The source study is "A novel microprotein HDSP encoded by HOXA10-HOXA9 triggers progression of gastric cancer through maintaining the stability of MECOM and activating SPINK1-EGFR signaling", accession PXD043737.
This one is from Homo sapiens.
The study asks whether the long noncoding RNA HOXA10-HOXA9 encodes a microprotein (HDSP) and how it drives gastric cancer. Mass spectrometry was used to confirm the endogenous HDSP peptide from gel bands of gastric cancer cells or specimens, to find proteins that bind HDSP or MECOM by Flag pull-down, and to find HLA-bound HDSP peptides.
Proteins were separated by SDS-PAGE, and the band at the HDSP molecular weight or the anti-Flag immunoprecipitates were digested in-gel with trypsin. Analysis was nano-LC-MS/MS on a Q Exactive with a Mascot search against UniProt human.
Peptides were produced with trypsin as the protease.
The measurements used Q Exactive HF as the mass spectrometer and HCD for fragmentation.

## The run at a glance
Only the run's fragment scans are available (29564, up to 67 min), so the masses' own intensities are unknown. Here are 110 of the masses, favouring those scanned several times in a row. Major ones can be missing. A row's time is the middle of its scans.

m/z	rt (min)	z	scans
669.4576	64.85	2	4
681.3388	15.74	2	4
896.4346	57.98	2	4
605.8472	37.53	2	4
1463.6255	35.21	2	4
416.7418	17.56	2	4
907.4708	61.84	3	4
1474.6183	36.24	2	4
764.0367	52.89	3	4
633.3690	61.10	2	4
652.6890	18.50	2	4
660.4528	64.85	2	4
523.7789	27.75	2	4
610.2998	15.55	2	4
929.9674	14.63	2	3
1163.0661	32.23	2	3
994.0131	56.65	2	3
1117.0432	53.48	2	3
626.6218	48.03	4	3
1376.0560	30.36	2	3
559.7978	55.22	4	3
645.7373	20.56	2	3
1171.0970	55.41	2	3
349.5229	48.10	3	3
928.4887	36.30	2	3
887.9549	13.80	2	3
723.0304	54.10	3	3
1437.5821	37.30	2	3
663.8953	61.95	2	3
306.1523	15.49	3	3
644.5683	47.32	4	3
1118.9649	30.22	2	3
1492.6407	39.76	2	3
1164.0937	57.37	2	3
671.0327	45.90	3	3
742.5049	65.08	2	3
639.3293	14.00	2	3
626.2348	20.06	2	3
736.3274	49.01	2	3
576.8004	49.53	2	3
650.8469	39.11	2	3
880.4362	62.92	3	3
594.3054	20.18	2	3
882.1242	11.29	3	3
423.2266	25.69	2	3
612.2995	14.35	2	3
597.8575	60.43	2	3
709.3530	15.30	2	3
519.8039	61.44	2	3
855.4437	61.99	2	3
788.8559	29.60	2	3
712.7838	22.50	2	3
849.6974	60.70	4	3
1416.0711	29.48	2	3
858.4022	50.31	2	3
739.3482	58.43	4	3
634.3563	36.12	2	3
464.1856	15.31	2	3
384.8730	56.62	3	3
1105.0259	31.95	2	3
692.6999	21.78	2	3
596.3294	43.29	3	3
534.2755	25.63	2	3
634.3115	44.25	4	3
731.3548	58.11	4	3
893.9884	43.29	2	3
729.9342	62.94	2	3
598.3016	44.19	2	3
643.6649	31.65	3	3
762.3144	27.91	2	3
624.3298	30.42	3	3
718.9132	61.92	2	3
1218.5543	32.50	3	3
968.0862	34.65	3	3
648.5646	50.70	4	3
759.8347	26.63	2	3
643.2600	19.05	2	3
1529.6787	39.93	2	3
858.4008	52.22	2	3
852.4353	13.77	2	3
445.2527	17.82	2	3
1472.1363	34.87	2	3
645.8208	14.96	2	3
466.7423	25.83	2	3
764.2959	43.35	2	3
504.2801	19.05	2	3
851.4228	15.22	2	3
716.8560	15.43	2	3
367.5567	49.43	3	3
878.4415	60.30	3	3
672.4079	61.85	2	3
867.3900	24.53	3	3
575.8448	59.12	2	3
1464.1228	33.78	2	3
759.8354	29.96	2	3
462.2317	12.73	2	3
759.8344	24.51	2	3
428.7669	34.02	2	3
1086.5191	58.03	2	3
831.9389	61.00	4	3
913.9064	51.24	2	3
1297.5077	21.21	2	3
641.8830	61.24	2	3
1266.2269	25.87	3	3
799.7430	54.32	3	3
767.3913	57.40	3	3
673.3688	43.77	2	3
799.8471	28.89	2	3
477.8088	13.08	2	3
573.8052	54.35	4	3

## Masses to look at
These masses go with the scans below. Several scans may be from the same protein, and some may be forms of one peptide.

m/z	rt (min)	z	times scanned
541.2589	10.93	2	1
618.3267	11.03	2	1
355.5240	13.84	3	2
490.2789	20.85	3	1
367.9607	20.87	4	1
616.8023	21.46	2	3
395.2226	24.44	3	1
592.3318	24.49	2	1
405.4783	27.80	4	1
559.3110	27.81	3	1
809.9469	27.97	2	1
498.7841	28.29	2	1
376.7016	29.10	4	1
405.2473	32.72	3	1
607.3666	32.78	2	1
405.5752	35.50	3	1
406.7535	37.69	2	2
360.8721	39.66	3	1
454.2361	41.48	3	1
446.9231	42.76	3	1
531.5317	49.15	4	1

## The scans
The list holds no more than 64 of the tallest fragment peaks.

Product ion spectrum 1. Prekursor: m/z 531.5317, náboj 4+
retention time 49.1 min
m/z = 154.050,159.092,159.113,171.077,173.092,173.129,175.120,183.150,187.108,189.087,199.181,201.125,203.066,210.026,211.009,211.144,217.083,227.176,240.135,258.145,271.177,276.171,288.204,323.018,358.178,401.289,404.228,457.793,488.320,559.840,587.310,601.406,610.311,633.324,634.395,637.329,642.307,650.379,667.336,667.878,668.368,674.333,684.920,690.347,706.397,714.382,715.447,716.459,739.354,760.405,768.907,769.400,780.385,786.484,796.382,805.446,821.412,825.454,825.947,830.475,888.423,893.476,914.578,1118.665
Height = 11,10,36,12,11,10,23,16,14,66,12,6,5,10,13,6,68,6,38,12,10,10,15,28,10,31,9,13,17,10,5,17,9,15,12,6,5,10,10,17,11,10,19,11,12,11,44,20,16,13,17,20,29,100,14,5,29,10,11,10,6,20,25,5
Suggested sequence: SEEKISDSEGFKANLSLLR - 99%
Source protein: Splicing factor, proline- and glutamine-rich (SFPQ, P23246)
Fragment annotation:
175.120: y1
288.204: y2
401.289: y3
488.320: y4
601.406: y5
715.447: y6
786.484: y7
914.578: y8
457.793: y8++
1118.665: y10
559.840: y10++
667.878: y12++
768.907: y14++
825.454: y15++
217.083: b2
587.310: b5
674.333: b6
271.177: y2-NH3
189.087: a2
173.129: int. IS-CO
199.181: int. LL-CO
201.125: int. IS
203.066: int. SD
227.176: int. LL
240.135: int. EK-H2O
258.145: int. EK
276.171: int. FK
404.228: int. GFKA

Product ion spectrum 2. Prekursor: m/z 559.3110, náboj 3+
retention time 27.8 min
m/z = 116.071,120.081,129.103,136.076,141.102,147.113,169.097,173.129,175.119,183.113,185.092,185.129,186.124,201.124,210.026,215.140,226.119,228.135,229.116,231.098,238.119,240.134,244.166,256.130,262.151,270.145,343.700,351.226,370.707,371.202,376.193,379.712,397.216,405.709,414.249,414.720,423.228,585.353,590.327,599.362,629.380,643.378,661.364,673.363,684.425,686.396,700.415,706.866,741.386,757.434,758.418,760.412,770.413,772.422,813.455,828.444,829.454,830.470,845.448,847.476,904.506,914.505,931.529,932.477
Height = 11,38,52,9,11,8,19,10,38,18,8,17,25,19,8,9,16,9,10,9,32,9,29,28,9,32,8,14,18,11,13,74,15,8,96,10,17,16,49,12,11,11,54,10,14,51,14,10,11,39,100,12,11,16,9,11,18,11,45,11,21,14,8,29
Suggested sequence: STGKGIVEFASK(+57.02)PAAR - 40%
Source protein: Splicing factor, proline- and glutamine-rich (SFPQ, P23246), if the peptide is right
Fragment annotation:
175.119: y1
414.249: y4
599.362: y5
686.396: y6
343.700: y6++
757.434: y7
904.506: y8
643.378: b7
772.422: b8
397.216: y4-NH3
370.707: y7-NH3++
240.134: int. PAA
120.081: immonium F

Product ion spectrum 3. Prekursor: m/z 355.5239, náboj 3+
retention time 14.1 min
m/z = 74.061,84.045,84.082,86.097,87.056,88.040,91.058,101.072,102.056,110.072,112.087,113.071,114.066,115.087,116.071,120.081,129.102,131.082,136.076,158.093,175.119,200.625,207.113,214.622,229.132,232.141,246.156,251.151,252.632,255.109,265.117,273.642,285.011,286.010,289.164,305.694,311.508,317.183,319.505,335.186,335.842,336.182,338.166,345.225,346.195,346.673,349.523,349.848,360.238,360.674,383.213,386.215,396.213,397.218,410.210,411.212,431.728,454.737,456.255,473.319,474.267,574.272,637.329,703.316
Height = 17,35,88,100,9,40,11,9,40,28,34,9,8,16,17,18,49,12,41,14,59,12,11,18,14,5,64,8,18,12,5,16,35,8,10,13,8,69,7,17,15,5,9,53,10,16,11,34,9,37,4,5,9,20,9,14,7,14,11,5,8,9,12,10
Suggested sequence: DRRYEVAR - 99%
Source protein: Homeobox protein Hox-A9 (HOXA9, P31269) (or a close relative)
Fragment annotation:
175.119: y1
246.156: y2
345.225: y3
474.267: y4
637.329: y5
397.218: y6++
317.183: y7+++
214.622: b3++
360.674: b5++
410.210: b6++
158.093: y1-NH3
229.132: y2-NH3
456.255: y4-H2O
255.109: b2-NH3
411.212: b3-NH3
574.272: b4-NH3
703.316: b5-NH3
88.040: a1
349.523: precursor-H2O+++
349.848: precursor-NH3+++
84.045: immonium E-H2O
102.056: immonium E
112.087: immonium R-NH3
136.076: immonium Y

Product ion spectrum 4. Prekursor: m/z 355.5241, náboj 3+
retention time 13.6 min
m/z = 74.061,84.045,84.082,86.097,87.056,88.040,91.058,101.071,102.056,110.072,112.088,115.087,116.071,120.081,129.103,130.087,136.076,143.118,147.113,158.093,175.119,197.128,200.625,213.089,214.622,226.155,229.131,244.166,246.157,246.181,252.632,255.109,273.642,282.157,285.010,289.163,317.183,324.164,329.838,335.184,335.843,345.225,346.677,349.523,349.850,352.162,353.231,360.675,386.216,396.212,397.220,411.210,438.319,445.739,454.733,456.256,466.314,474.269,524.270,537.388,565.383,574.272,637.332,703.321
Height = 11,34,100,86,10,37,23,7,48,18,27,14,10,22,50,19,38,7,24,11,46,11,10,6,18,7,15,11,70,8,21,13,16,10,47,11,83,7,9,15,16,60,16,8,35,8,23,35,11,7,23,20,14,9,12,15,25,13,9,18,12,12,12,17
The same precursor as scan 3. The peaks in common include that scan's b5++, y1, y2, y3, y4, y5, y6++ and y7+++.
Suggested sequence: DRRYEVAR - 99%
Source protein: Homeobox protein Hox-A9 (HOXA9, P31269) (or a close relative)
Fragment annotation:
175.119: y1
246.157: y2
345.225: y3
474.269: y4
637.332: y5
397.220: y6++
317.183: y7+++
214.622: b3++
360.675: b5++
158.093: y1-NH3
229.131: y2-NH3
456.256: y4-H2O
255.109: b2-NH3
411.210: b3-NH3
574.272: b4-NH3
703.321: b5-NH3
352.162: b5-NH3++
88.040: a1
349.523: precursor-H2O+++
349.850: precursor-NH3+++
84.045: immonium E-H2O
102.056: immonium E
112.088: immonium R-NH3
136.076: immonium Y

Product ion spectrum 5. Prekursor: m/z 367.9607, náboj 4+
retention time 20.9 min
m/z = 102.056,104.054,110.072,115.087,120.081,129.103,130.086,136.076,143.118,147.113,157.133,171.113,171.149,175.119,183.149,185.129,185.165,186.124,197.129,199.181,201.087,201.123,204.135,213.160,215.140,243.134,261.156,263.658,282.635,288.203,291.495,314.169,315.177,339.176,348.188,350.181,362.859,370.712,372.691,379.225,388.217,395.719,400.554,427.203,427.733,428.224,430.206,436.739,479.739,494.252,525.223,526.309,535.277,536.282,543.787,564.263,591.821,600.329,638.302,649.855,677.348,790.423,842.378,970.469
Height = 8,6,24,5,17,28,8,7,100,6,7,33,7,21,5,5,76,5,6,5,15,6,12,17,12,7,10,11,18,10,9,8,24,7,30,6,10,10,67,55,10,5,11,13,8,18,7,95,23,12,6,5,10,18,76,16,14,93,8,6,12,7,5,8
Suggested sequence: AVVIVDDRGRPSGK - 99%
Source protein: Non-POU domain-containing octamer-binding protein (NONO, Q15233)
Fragment annotation:
147.113: y1
204.135: y2
388.217: y4
379.225: y7++
436.739: y8++
291.495: y8+++
494.252: y9++
543.787: y10++
362.859: y10+++
600.329: y11++
400.554: y11+++
171.113: b2
129.103: y1-H2O
130.086: y1-NH3
186.124: y2-H2O
526.309: y5-H2O
263.658: y5-H2O++
370.712: y7-NH3++
427.733: y8-H2O++
428.224: y8-NH3++
970.469: y9-NH3
535.277: y10-NH3++
591.821: y11-NH3++
143.118: a2
185.165: int. VI-CO
213.160: int. VI

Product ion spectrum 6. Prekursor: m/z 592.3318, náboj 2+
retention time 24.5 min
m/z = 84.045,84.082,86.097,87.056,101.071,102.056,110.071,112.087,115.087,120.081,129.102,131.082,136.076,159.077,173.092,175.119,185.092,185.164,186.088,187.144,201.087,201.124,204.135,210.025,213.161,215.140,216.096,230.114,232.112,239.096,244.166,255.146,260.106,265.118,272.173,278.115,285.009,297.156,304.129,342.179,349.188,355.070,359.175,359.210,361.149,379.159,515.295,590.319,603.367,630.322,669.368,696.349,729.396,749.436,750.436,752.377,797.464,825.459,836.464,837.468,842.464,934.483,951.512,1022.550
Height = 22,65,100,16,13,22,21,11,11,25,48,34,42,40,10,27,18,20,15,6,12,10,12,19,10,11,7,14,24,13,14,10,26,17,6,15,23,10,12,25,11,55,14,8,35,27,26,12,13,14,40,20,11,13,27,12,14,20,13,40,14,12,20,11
Suggested sequence: ANRLVDGVPSR - 98%
Fragment annotation:
175.119: y1
359.210: y3
515.295: y5
630.322: y6
729.396: y7
842.464: y8
186.088: b2
669.368: b6
825.459: b8
342.179: y3-NH3
797.464: a8
86.097: immonium L/I
87.056: immonium N
112.087: immonium R-NH3

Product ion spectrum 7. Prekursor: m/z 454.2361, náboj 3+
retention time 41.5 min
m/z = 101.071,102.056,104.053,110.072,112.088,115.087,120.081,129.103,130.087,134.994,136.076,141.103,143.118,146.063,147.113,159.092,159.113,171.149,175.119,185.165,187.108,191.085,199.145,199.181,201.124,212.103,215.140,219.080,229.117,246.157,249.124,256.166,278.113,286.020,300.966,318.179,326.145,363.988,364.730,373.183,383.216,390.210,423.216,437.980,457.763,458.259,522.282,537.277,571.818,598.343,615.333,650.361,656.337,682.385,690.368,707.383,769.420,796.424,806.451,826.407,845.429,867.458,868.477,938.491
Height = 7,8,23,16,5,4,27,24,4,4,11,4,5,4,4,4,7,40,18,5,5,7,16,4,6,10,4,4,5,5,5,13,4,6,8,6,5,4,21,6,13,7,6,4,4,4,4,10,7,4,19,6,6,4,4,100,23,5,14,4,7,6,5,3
Suggested sequence: PNNPAANWLHAR - 45%; alternatively PNNPAANWIHAR - 45%
The sequence fits with Ile and with Leu.
Source protein: Homeobox protein Hox-A9 (HOXA9, P31269) (or a close relative)
Fragment annotation under the best match:
175.119: y1
246.157: y2
383.216: y3
682.385: y5
796.424: y6
867.458: y7
938.491: y8
212.103: b2
326.145: b3
110.072: immonium H
112.088: immonium R-NH3
159.092: immonium W

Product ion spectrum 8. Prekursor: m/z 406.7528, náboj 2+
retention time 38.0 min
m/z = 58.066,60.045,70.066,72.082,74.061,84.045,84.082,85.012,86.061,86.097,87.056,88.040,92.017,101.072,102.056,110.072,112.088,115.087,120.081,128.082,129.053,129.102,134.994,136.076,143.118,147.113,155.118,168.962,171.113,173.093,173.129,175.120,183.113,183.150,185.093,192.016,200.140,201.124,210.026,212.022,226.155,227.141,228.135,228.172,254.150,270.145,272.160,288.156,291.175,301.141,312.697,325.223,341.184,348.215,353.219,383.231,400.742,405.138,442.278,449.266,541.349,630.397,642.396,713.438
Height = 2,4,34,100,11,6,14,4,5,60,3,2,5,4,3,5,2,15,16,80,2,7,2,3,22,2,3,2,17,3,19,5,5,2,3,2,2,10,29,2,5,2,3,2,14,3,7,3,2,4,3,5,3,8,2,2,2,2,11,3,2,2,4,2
Suggested sequence: no reliable match

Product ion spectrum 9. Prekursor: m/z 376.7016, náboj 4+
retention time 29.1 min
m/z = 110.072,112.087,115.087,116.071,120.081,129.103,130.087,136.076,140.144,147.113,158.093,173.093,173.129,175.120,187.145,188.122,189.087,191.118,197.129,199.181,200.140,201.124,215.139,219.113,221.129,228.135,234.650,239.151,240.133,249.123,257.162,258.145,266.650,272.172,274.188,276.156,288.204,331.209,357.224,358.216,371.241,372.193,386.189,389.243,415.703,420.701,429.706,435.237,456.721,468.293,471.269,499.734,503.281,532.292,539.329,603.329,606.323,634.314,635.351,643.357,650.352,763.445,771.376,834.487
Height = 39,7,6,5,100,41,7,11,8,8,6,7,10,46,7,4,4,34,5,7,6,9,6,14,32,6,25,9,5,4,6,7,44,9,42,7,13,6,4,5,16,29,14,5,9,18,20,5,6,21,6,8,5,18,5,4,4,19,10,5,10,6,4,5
Suggested sequence: VRFAC(+57.02)HSASLTVR - 99%
Source protein: Non-POU domain-containing octamer-binding protein (NONO, Q15233)
Fragment annotation:
175.120: y1
274.188: y2
188.122: y3++
634.314: b5
771.376: b6
386.189: b6++
429.706: b7++
158.093: y1-NH3
257.162: y2-NH3
357.224: y3-H2O
239.151: b2-NH3
420.701: b7-H2O++
499.734: b9-H2O++
606.323: a5
173.129: int. SL-CO
187.145: int. LT-CO
191.118: int. FA-CO
197.129: int. LT-H2O
201.124: int. SL
215.139: int. LT
219.113: int. FA
110.072: immonium H
112.087: immonium R-NH3
120.081: immonium F

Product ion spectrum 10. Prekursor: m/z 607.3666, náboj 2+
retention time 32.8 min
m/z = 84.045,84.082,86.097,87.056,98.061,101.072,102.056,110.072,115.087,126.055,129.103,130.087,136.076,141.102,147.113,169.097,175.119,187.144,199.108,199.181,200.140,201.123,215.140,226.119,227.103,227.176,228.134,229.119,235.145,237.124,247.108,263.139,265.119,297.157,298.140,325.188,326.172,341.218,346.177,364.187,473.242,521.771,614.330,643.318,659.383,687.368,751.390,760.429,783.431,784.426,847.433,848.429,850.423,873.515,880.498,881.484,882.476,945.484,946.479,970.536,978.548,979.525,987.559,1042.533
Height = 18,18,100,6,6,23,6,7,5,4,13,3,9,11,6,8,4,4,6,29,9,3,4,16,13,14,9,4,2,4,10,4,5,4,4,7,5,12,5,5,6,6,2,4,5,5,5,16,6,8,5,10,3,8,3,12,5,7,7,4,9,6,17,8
Suggested sequence: LLNLTERQVK - 50%; alternatively ILNLTERQVK - 50%
The sequence fits with Ile and with Leu.
Source protein: Homeobox protein Hox-A9 (HOXA9, P31269) (or a close relative)
Fragment annotation under the best match:
147.113: y1
659.383: y5
760.429: y6
873.515: y7
987.559: y8
227.176: b2
341.218: b3
129.103: y1-H2O
130.087: y1-NH3
970.536: y8-NH3
199.181: a2
84.045: immonium E-H2O
84.082: immonium K-NH3
86.097: immonium L/I
87.056: immonium N
101.072: immonium Q
102.056: immonium E

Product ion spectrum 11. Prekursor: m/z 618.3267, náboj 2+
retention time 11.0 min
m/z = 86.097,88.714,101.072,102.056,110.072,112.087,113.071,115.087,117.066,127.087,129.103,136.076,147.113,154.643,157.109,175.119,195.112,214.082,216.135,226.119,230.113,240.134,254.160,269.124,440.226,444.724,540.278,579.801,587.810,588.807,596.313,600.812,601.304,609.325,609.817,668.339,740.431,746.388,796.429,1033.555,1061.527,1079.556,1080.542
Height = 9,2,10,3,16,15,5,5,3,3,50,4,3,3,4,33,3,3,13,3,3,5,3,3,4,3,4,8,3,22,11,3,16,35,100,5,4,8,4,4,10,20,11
Suggested sequence: RPGEKTYTQR - 98%
Source protein: Splicing factor, proline- and glutamine-rich (SFPQ, P23246)
Fragment annotation:
175.119: y1
668.339: y5
796.429: y6
1079.556: y9
540.278: y9++
254.160: b2
440.226: b4
1061.527: b9
157.109: y1-H2O
609.325: precursor-H2O++
609.817: precursor-NH3++
230.113: int. TQ
101.072: immonium Q
102.056: immonium E
112.087: immonium R-NH3
136.076: immonium Y

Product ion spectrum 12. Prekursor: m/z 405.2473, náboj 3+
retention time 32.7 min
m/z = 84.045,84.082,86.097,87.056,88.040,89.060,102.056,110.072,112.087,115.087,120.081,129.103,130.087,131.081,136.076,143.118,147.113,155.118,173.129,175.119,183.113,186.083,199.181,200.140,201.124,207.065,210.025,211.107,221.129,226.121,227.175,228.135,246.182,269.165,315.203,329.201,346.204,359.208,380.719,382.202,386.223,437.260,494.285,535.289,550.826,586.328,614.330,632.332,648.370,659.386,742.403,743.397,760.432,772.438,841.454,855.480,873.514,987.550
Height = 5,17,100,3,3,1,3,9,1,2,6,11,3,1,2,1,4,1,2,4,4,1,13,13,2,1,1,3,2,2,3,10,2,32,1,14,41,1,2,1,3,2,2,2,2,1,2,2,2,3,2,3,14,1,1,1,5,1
Suggested sequence: LLNLTERQVK - 50%; alternatively ILNLTERQVK - 50%
The sequence fits with Ile and with Leu.
Source protein: Homeobox protein Hox-A9 (HOXA9, P31269) (or a close relative)
Fragment annotation under the best match:
147.113: y1
246.182: y2
659.386: y5
760.432: y6
380.719: y6++
873.514: y7
437.260: y7++
987.550: y8
494.285: y8++
550.826: y9++
227.175: b2
129.103: y1-H2O
130.087: y1-NH3
743.397: y6-NH3
199.181: a2
200.140: int. LN-CO
228.135: int. LN
84.045: immonium E-H2O
84.082: immonium K-NH3
86.097: immonium L/I
87.056: immonium N
102.056: immonium E
112.087: immonium R-NH3

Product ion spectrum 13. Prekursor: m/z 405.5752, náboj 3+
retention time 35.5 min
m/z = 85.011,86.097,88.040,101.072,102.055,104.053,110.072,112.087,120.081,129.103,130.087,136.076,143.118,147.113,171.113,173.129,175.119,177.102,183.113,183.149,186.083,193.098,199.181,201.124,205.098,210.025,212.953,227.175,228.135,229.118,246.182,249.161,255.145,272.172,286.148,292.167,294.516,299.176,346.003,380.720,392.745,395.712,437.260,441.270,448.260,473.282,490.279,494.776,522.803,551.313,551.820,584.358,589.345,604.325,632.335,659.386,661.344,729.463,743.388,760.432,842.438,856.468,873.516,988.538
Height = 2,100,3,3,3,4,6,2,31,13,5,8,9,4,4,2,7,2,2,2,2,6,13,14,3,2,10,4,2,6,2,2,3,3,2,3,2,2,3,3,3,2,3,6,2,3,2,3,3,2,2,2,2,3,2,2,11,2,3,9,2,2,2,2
Suggested sequence: LLN(+0.98)LTERQVK - 45%; alternatively ILN(+0.98)LTERQVK - 45%
The sequence fits with Ile and with Leu.
Source protein: Homeobox protein Hox-A9 (HOXA9, P31269) (or a close relative)
Fragment annotation under the best match:
147.113: y1
246.182: y2
659.386: y5
760.432: y6
380.720: y6++
873.516: y7
437.260: y7++
988.538: y8
494.776: y8++
551.313: y9++
227.175: b2
129.103: y1-H2O
130.087: y1-NH3
199.181: a2
201.124: int. LN(+0.98)-CO
228.135: int. QV
229.118: int. LN(+0.98)
86.097: immonium L/I
101.072: immonium Q
102.055: immonium E
112.087: immonium R-NH3
551.820: y9++ isotope

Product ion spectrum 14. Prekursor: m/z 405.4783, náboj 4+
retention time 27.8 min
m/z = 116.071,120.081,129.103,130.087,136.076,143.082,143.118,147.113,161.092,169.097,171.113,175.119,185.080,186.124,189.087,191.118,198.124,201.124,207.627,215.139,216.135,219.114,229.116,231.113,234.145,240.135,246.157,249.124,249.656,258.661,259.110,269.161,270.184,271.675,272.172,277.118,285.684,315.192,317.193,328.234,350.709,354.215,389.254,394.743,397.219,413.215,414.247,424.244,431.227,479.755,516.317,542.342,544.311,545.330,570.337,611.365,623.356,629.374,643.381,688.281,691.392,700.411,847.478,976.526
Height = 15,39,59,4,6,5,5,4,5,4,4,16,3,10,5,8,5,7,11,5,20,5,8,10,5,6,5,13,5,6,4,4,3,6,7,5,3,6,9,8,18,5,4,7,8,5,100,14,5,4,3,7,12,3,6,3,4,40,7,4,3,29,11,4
Suggested sequence: STGKGIVEFASKPAAR - 99%
Source protein: Splicing factor, proline- and glutamine-rich (SFPQ, P23246)
Fragment annotation:
175.119: y1
246.157: y2
317.193: y3
414.247: y4
207.627: y4++
542.342: y5
271.675: y5++
629.374: y6
315.192: y6++
700.411: y7
350.709: y7++
234.145: y7+++
847.478: y8
424.244: y8++
976.526: y9
623.356: y12++
189.087: b2
431.227: b5
544.311: b6
643.381: b7
397.219: y4-NH3
611.365: y6-H2O
479.755: y9-H2O++
413.215: b5-H2O
161.092: a2
516.317: a6
143.082: int. AA
143.118: int. GI-CO
169.097: int. PA
171.113: int. GI
186.124: int. GK
191.118: int. FA-CO
198.124: int. SK-H2O
216.135: int. SK
219.114: int. FA
240.135: int. PAA
249.124: int. EF-CO
259.110: int. EF-H2O
270.184: int. GIV
277.118: int. EF
120.081: immonium F

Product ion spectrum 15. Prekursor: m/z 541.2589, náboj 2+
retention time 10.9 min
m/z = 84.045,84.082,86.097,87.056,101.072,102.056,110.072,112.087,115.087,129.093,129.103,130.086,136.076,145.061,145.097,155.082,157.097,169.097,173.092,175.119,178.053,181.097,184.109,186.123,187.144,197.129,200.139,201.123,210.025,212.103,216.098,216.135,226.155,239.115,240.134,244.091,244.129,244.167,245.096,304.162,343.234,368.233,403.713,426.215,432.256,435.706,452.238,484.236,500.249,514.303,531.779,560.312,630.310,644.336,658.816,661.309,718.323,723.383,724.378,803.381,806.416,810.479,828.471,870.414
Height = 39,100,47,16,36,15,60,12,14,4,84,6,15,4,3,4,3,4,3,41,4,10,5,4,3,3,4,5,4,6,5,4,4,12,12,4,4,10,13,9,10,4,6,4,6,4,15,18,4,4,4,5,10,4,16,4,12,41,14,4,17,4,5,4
Suggested sequence: NPM(+15.99)YQKER - 99%
Source protein: Splicing factor, proline- and glutamine-rich (SFPQ, P23246)
Fragment annotation:
175.119: y1
304.162: y2
432.256: y3
560.312: y4
723.383: y5
870.414: y6
435.706: y6++
484.236: y7++
212.103: b2
806.416: y6-CH4SO
403.713: y6-CH4SO++
452.238: y7-CH4SO++
87.056: a1
184.109: a2
84.045: immonium E-H2O
84.082: immonium K-NH3
101.072: immonium Q
102.056: immonium E
112.087: immonium R-NH3
136.076: immonium Y

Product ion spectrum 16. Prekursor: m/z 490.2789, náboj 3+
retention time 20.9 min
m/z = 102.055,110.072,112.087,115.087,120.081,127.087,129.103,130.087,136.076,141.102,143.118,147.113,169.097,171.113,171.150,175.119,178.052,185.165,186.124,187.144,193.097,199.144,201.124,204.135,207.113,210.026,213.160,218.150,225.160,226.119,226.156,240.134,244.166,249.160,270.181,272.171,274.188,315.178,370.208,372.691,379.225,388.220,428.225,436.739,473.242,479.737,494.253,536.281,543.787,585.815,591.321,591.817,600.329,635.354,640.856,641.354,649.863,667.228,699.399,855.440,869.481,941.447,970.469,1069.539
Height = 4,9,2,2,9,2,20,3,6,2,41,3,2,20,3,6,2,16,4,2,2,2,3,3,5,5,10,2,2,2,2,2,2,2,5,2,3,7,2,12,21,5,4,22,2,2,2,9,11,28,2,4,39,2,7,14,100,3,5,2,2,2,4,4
The same neutral mass as scan 5, in a different charge state and at about the same time. The peaks in common include scan 5's y1, y2, y4, y7++, y8++, y9++, y10++ and y11++.
Suggested sequence: AVVIVDDRGRPSGK - 99%
Source protein: Non-POU domain-containing octamer-binding protein (NONO, Q15233)
Fragment annotation:
147.113: y1
204.135: y2
388.220: y4
379.225: y7++
436.739: y8++
494.253: y9++
543.787: y10++
600.329: y11++
649.863: y12++
699.399: y13++
171.113: b2
270.181: b3
129.103: y1-H2O
130.087: y1-NH3
186.124: y2-H2O
370.208: y4-H2O
855.440: y8-NH3
428.225: y8-NH3++
970.469: y9-NH3
1069.539: y10-NH3
591.321: y11-H2O++
591.817: y11-NH3++
640.856: y12-H2O++
641.354: y12-NH3++
143.118: a2
171.150: int. VV-CO
185.165: int. VI-CO
199.144: int. VV
213.160: int. VI
112.087: immonium R-NH3

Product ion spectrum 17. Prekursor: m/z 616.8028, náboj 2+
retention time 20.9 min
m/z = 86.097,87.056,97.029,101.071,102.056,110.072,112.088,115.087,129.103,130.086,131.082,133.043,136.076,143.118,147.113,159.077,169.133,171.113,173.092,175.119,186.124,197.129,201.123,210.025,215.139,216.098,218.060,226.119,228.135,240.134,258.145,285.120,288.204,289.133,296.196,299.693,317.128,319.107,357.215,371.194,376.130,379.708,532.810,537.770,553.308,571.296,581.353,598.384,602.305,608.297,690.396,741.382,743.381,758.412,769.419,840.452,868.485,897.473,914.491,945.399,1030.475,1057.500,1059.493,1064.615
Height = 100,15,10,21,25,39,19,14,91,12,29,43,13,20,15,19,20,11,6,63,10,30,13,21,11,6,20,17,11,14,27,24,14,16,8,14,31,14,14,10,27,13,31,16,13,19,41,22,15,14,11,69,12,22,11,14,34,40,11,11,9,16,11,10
Suggested sequence: SAC(+57.02)GVC(+57.02)PGRLR - 99%
Source protein: Large ribosomal subunit protein eL34 (RPL34, P49207)
Fragment annotation:
175.119: y1
288.204: y2
598.384: y5
299.693: y5++
758.412: y6
379.708: y6++
914.491: y8
537.770: y9++
159.077: b2
319.107: b3
376.130: b4
945.399: b9
581.353: y5-NH3
741.382: y6-NH3
371.194: y6-NH3++
840.452: y7-NH3
897.473: y8-NH3
1057.500: y9-NH3
131.082: a2
608.297: precursor-NH3++
218.060: int. C(+57.02)G
317.128: int. C(+57.02)GV
86.097: immonium L/I
112.088: immonium R-NH3
133.043: immonium C(cam)

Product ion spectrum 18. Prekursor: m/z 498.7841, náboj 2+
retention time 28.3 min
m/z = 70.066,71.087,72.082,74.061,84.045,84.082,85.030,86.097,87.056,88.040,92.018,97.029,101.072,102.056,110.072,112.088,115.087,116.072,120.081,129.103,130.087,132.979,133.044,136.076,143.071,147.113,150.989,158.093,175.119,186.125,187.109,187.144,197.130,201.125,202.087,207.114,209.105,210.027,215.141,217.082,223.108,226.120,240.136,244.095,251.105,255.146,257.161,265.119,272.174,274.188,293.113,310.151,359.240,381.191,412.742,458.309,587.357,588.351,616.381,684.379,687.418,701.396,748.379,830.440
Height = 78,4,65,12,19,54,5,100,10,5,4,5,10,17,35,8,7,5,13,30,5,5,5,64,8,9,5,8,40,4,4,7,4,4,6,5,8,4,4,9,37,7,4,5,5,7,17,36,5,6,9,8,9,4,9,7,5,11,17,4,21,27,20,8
Suggested sequence: no confident match

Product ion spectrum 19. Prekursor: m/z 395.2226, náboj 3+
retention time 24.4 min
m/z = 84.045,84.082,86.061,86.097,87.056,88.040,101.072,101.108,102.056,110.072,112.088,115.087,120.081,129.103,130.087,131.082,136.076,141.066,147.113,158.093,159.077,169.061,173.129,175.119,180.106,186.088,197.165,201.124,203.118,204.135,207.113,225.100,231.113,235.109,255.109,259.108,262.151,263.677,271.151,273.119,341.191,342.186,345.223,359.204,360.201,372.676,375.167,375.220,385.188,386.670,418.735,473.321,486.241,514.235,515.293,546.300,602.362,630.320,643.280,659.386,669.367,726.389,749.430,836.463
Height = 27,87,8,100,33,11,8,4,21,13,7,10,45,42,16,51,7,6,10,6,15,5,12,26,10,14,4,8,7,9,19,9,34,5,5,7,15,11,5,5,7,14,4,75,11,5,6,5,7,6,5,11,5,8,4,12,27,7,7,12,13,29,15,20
Same neutral mass as scan 6, in a different charge state and at about the same time. Recurring here: that scan's b2, b6, y1, y3, y5 and y6.
Suggested sequence: ANRLVDGVPSR - 99%
Fragment annotation:
175.119: y1
262.151: y2
359.204: y3
180.106: y3++
515.293: y5
630.320: y6
186.088: b2
342.186: b3
669.367: b6
726.389: b7
341.191: y3-H2O
169.061: b2-NH3
158.093: a2
86.097: immonium L/I
87.056: immonium N
88.040: immonium D
112.088: immonium R-NH3
Probable co-eluting peptide: SAANSFEIRGK, charge 3, m/z 393.87; its peaks: y1 147.113, b2 159.077, y2 204.135, y4 473.321, y5 602.362, y6 749.430, y7 836.463

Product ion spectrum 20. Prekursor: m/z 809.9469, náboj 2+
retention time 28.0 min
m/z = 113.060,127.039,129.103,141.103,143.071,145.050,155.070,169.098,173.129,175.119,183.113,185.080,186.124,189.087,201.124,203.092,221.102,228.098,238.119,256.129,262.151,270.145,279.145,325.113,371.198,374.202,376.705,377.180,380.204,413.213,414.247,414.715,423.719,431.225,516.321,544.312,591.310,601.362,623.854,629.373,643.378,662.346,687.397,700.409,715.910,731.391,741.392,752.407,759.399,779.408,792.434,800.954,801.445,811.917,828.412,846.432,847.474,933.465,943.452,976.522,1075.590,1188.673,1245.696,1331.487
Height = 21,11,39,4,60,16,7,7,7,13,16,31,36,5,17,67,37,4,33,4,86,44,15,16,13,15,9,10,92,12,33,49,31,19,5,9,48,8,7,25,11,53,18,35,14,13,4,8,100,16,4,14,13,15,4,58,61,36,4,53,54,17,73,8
Same neutral mass as scan 14, at another charge and at about the same time. Recurring here: scan 14's b6, b7, y1, y4, y6, y7, y8 and y9.
Suggested sequence: STGKGIVEFASKPAAR - 99%
Source protein: Splicing factor, proline- and glutamine-rich (SFPQ, P23246)
Fragment annotation:
175.119: y1
414.247: y4
629.373: y6
700.409: y7
847.474: y8
976.522: y9
1075.590: y10
1188.673: y11
1245.696: y12
687.397: y13++
715.910: y14++
189.087: b2
374.202: b4
431.225: b5
544.312: b6
643.378: b7
228.098: b3-H2O
413.213: b5-H2O

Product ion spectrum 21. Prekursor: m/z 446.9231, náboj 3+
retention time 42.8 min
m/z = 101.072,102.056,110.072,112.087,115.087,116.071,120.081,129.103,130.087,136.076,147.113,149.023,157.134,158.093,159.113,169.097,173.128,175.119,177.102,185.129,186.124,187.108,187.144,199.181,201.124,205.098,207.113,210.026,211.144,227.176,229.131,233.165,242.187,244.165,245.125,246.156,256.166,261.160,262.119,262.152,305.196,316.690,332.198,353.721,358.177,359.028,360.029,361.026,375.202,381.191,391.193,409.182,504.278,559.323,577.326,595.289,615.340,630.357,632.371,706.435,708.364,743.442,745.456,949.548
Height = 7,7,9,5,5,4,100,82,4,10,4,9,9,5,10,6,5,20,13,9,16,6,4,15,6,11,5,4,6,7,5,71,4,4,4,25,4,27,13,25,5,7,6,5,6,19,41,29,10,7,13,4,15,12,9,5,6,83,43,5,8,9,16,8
Suggested sequence: GKGFGFIKLESR - 99%
Source protein: Splicing factor, proline- and glutamine-rich (SFPQ, P23246)
Fragment annotation:
175.119: y1
262.152: y2
391.193: y3
504.278: y4
632.371: y5
316.690: y5++
745.456: y6
949.548: y8
577.326: y10++
186.124: b2
158.093: y1-NH3
245.125: y2-NH3
615.340: y5-NH3
169.097: b2-NH3
262.119: int. GFG
102.056: immonium E
112.087: immonium R-NH3
120.081: immonium F

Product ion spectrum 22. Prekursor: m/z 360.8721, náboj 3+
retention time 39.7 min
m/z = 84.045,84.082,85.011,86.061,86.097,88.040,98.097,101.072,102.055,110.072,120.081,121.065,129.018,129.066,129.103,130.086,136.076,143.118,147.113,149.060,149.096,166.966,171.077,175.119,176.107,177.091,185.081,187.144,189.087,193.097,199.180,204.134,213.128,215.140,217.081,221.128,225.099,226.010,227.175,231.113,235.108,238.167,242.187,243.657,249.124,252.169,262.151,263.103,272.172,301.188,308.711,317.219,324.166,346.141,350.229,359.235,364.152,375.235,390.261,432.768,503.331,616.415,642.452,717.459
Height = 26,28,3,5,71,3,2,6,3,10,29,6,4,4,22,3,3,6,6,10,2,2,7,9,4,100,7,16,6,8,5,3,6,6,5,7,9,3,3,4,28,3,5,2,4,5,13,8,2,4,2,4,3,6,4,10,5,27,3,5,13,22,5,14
Suggested sequence: TDFTLKISR - 99%
Fragment annotation:
175.119: y1
262.151: y2
375.235: y3
503.331: y4
252.169: y4++
616.415: y5
308.711: y5++
717.459: y6
359.235: y6++
432.768: y7++
217.081: b2
364.152: b3
243.657: y4-NH3++
350.229: y6-H2O++
346.141: b3-H2O
189.087: a2
84.082: immonium K-NH3
86.097: immonium L/I
88.040: immonium D
120.081: immonium F

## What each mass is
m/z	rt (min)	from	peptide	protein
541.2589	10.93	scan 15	NPM(+15.99)YQKER	SFPQ
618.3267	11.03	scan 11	RPGEKTYTQR	SFPQ
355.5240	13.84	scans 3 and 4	DRRYEVAR	HOXA9 (or a close relative)
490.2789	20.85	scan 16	AVVIVDDRGRPSGK	NONO
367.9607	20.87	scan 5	AVVIVDDRGRPSGK	NONO
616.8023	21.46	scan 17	SAC(+57.02)GVC(+57.02)PGRLR	RPL34
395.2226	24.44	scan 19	ANRLVDGVPSR	-
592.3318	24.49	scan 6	ANRLVDGVPSR	-
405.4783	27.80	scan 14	STGKGIVEFASKPAAR	SFPQ
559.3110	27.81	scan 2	STGKGIVEFASK(+57.02)PAAR (only a guess)	SFPQ, if the peptide is right
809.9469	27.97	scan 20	STGKGIVEFASKPAAR	SFPQ
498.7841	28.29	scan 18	no label	-
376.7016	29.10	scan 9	VRFAC(+57.02)HSASLTVR	NONO
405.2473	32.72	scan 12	LLNLTERQVK (I or L uncertain)	HOXA9 (or a close relative)
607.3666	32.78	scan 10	LLNLTERQVK (I or L uncertain)	HOXA9 (or a close relative)
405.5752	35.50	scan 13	LLN(+0.98)LTERQVK (I or L uncertain)	HOXA9 (or a close relative)
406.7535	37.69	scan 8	no label	-
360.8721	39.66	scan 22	TDFTLKISR	-
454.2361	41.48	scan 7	PNNPAANWLHAR (I or L uncertain)	HOXA9 (or a close relative)
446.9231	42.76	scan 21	GKGFGFIKLESR	SFPQ
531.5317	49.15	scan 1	SEEKISDSEGFKANLSLLR	SFPQ

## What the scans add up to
- Scans 1, 11, 14, 15, 20 and 21: 5 peptides of Splicing factor, proline- and glutamine-rich (SFPQ, P23246). These scans cover residues 268-296, 331-342, 410-425 and 467-474 of its 707 residues. Scan 2 may belong here too.
- Scans 3, 4, 7, 10, 12 and 13: 3 peptides of Homeobox protein Hox-A9 (HOXA9, P31269). These scans cover residues 193-204 and 234-251 of its 272 residues. Each could also come from a close relative.
- Scans 5, 9 and 16: 2 peptides of Non-POU domain-containing octamer-binding protein (NONO, Q15233). These scans cover residues 141-153 and 177-190 of its 471 residues.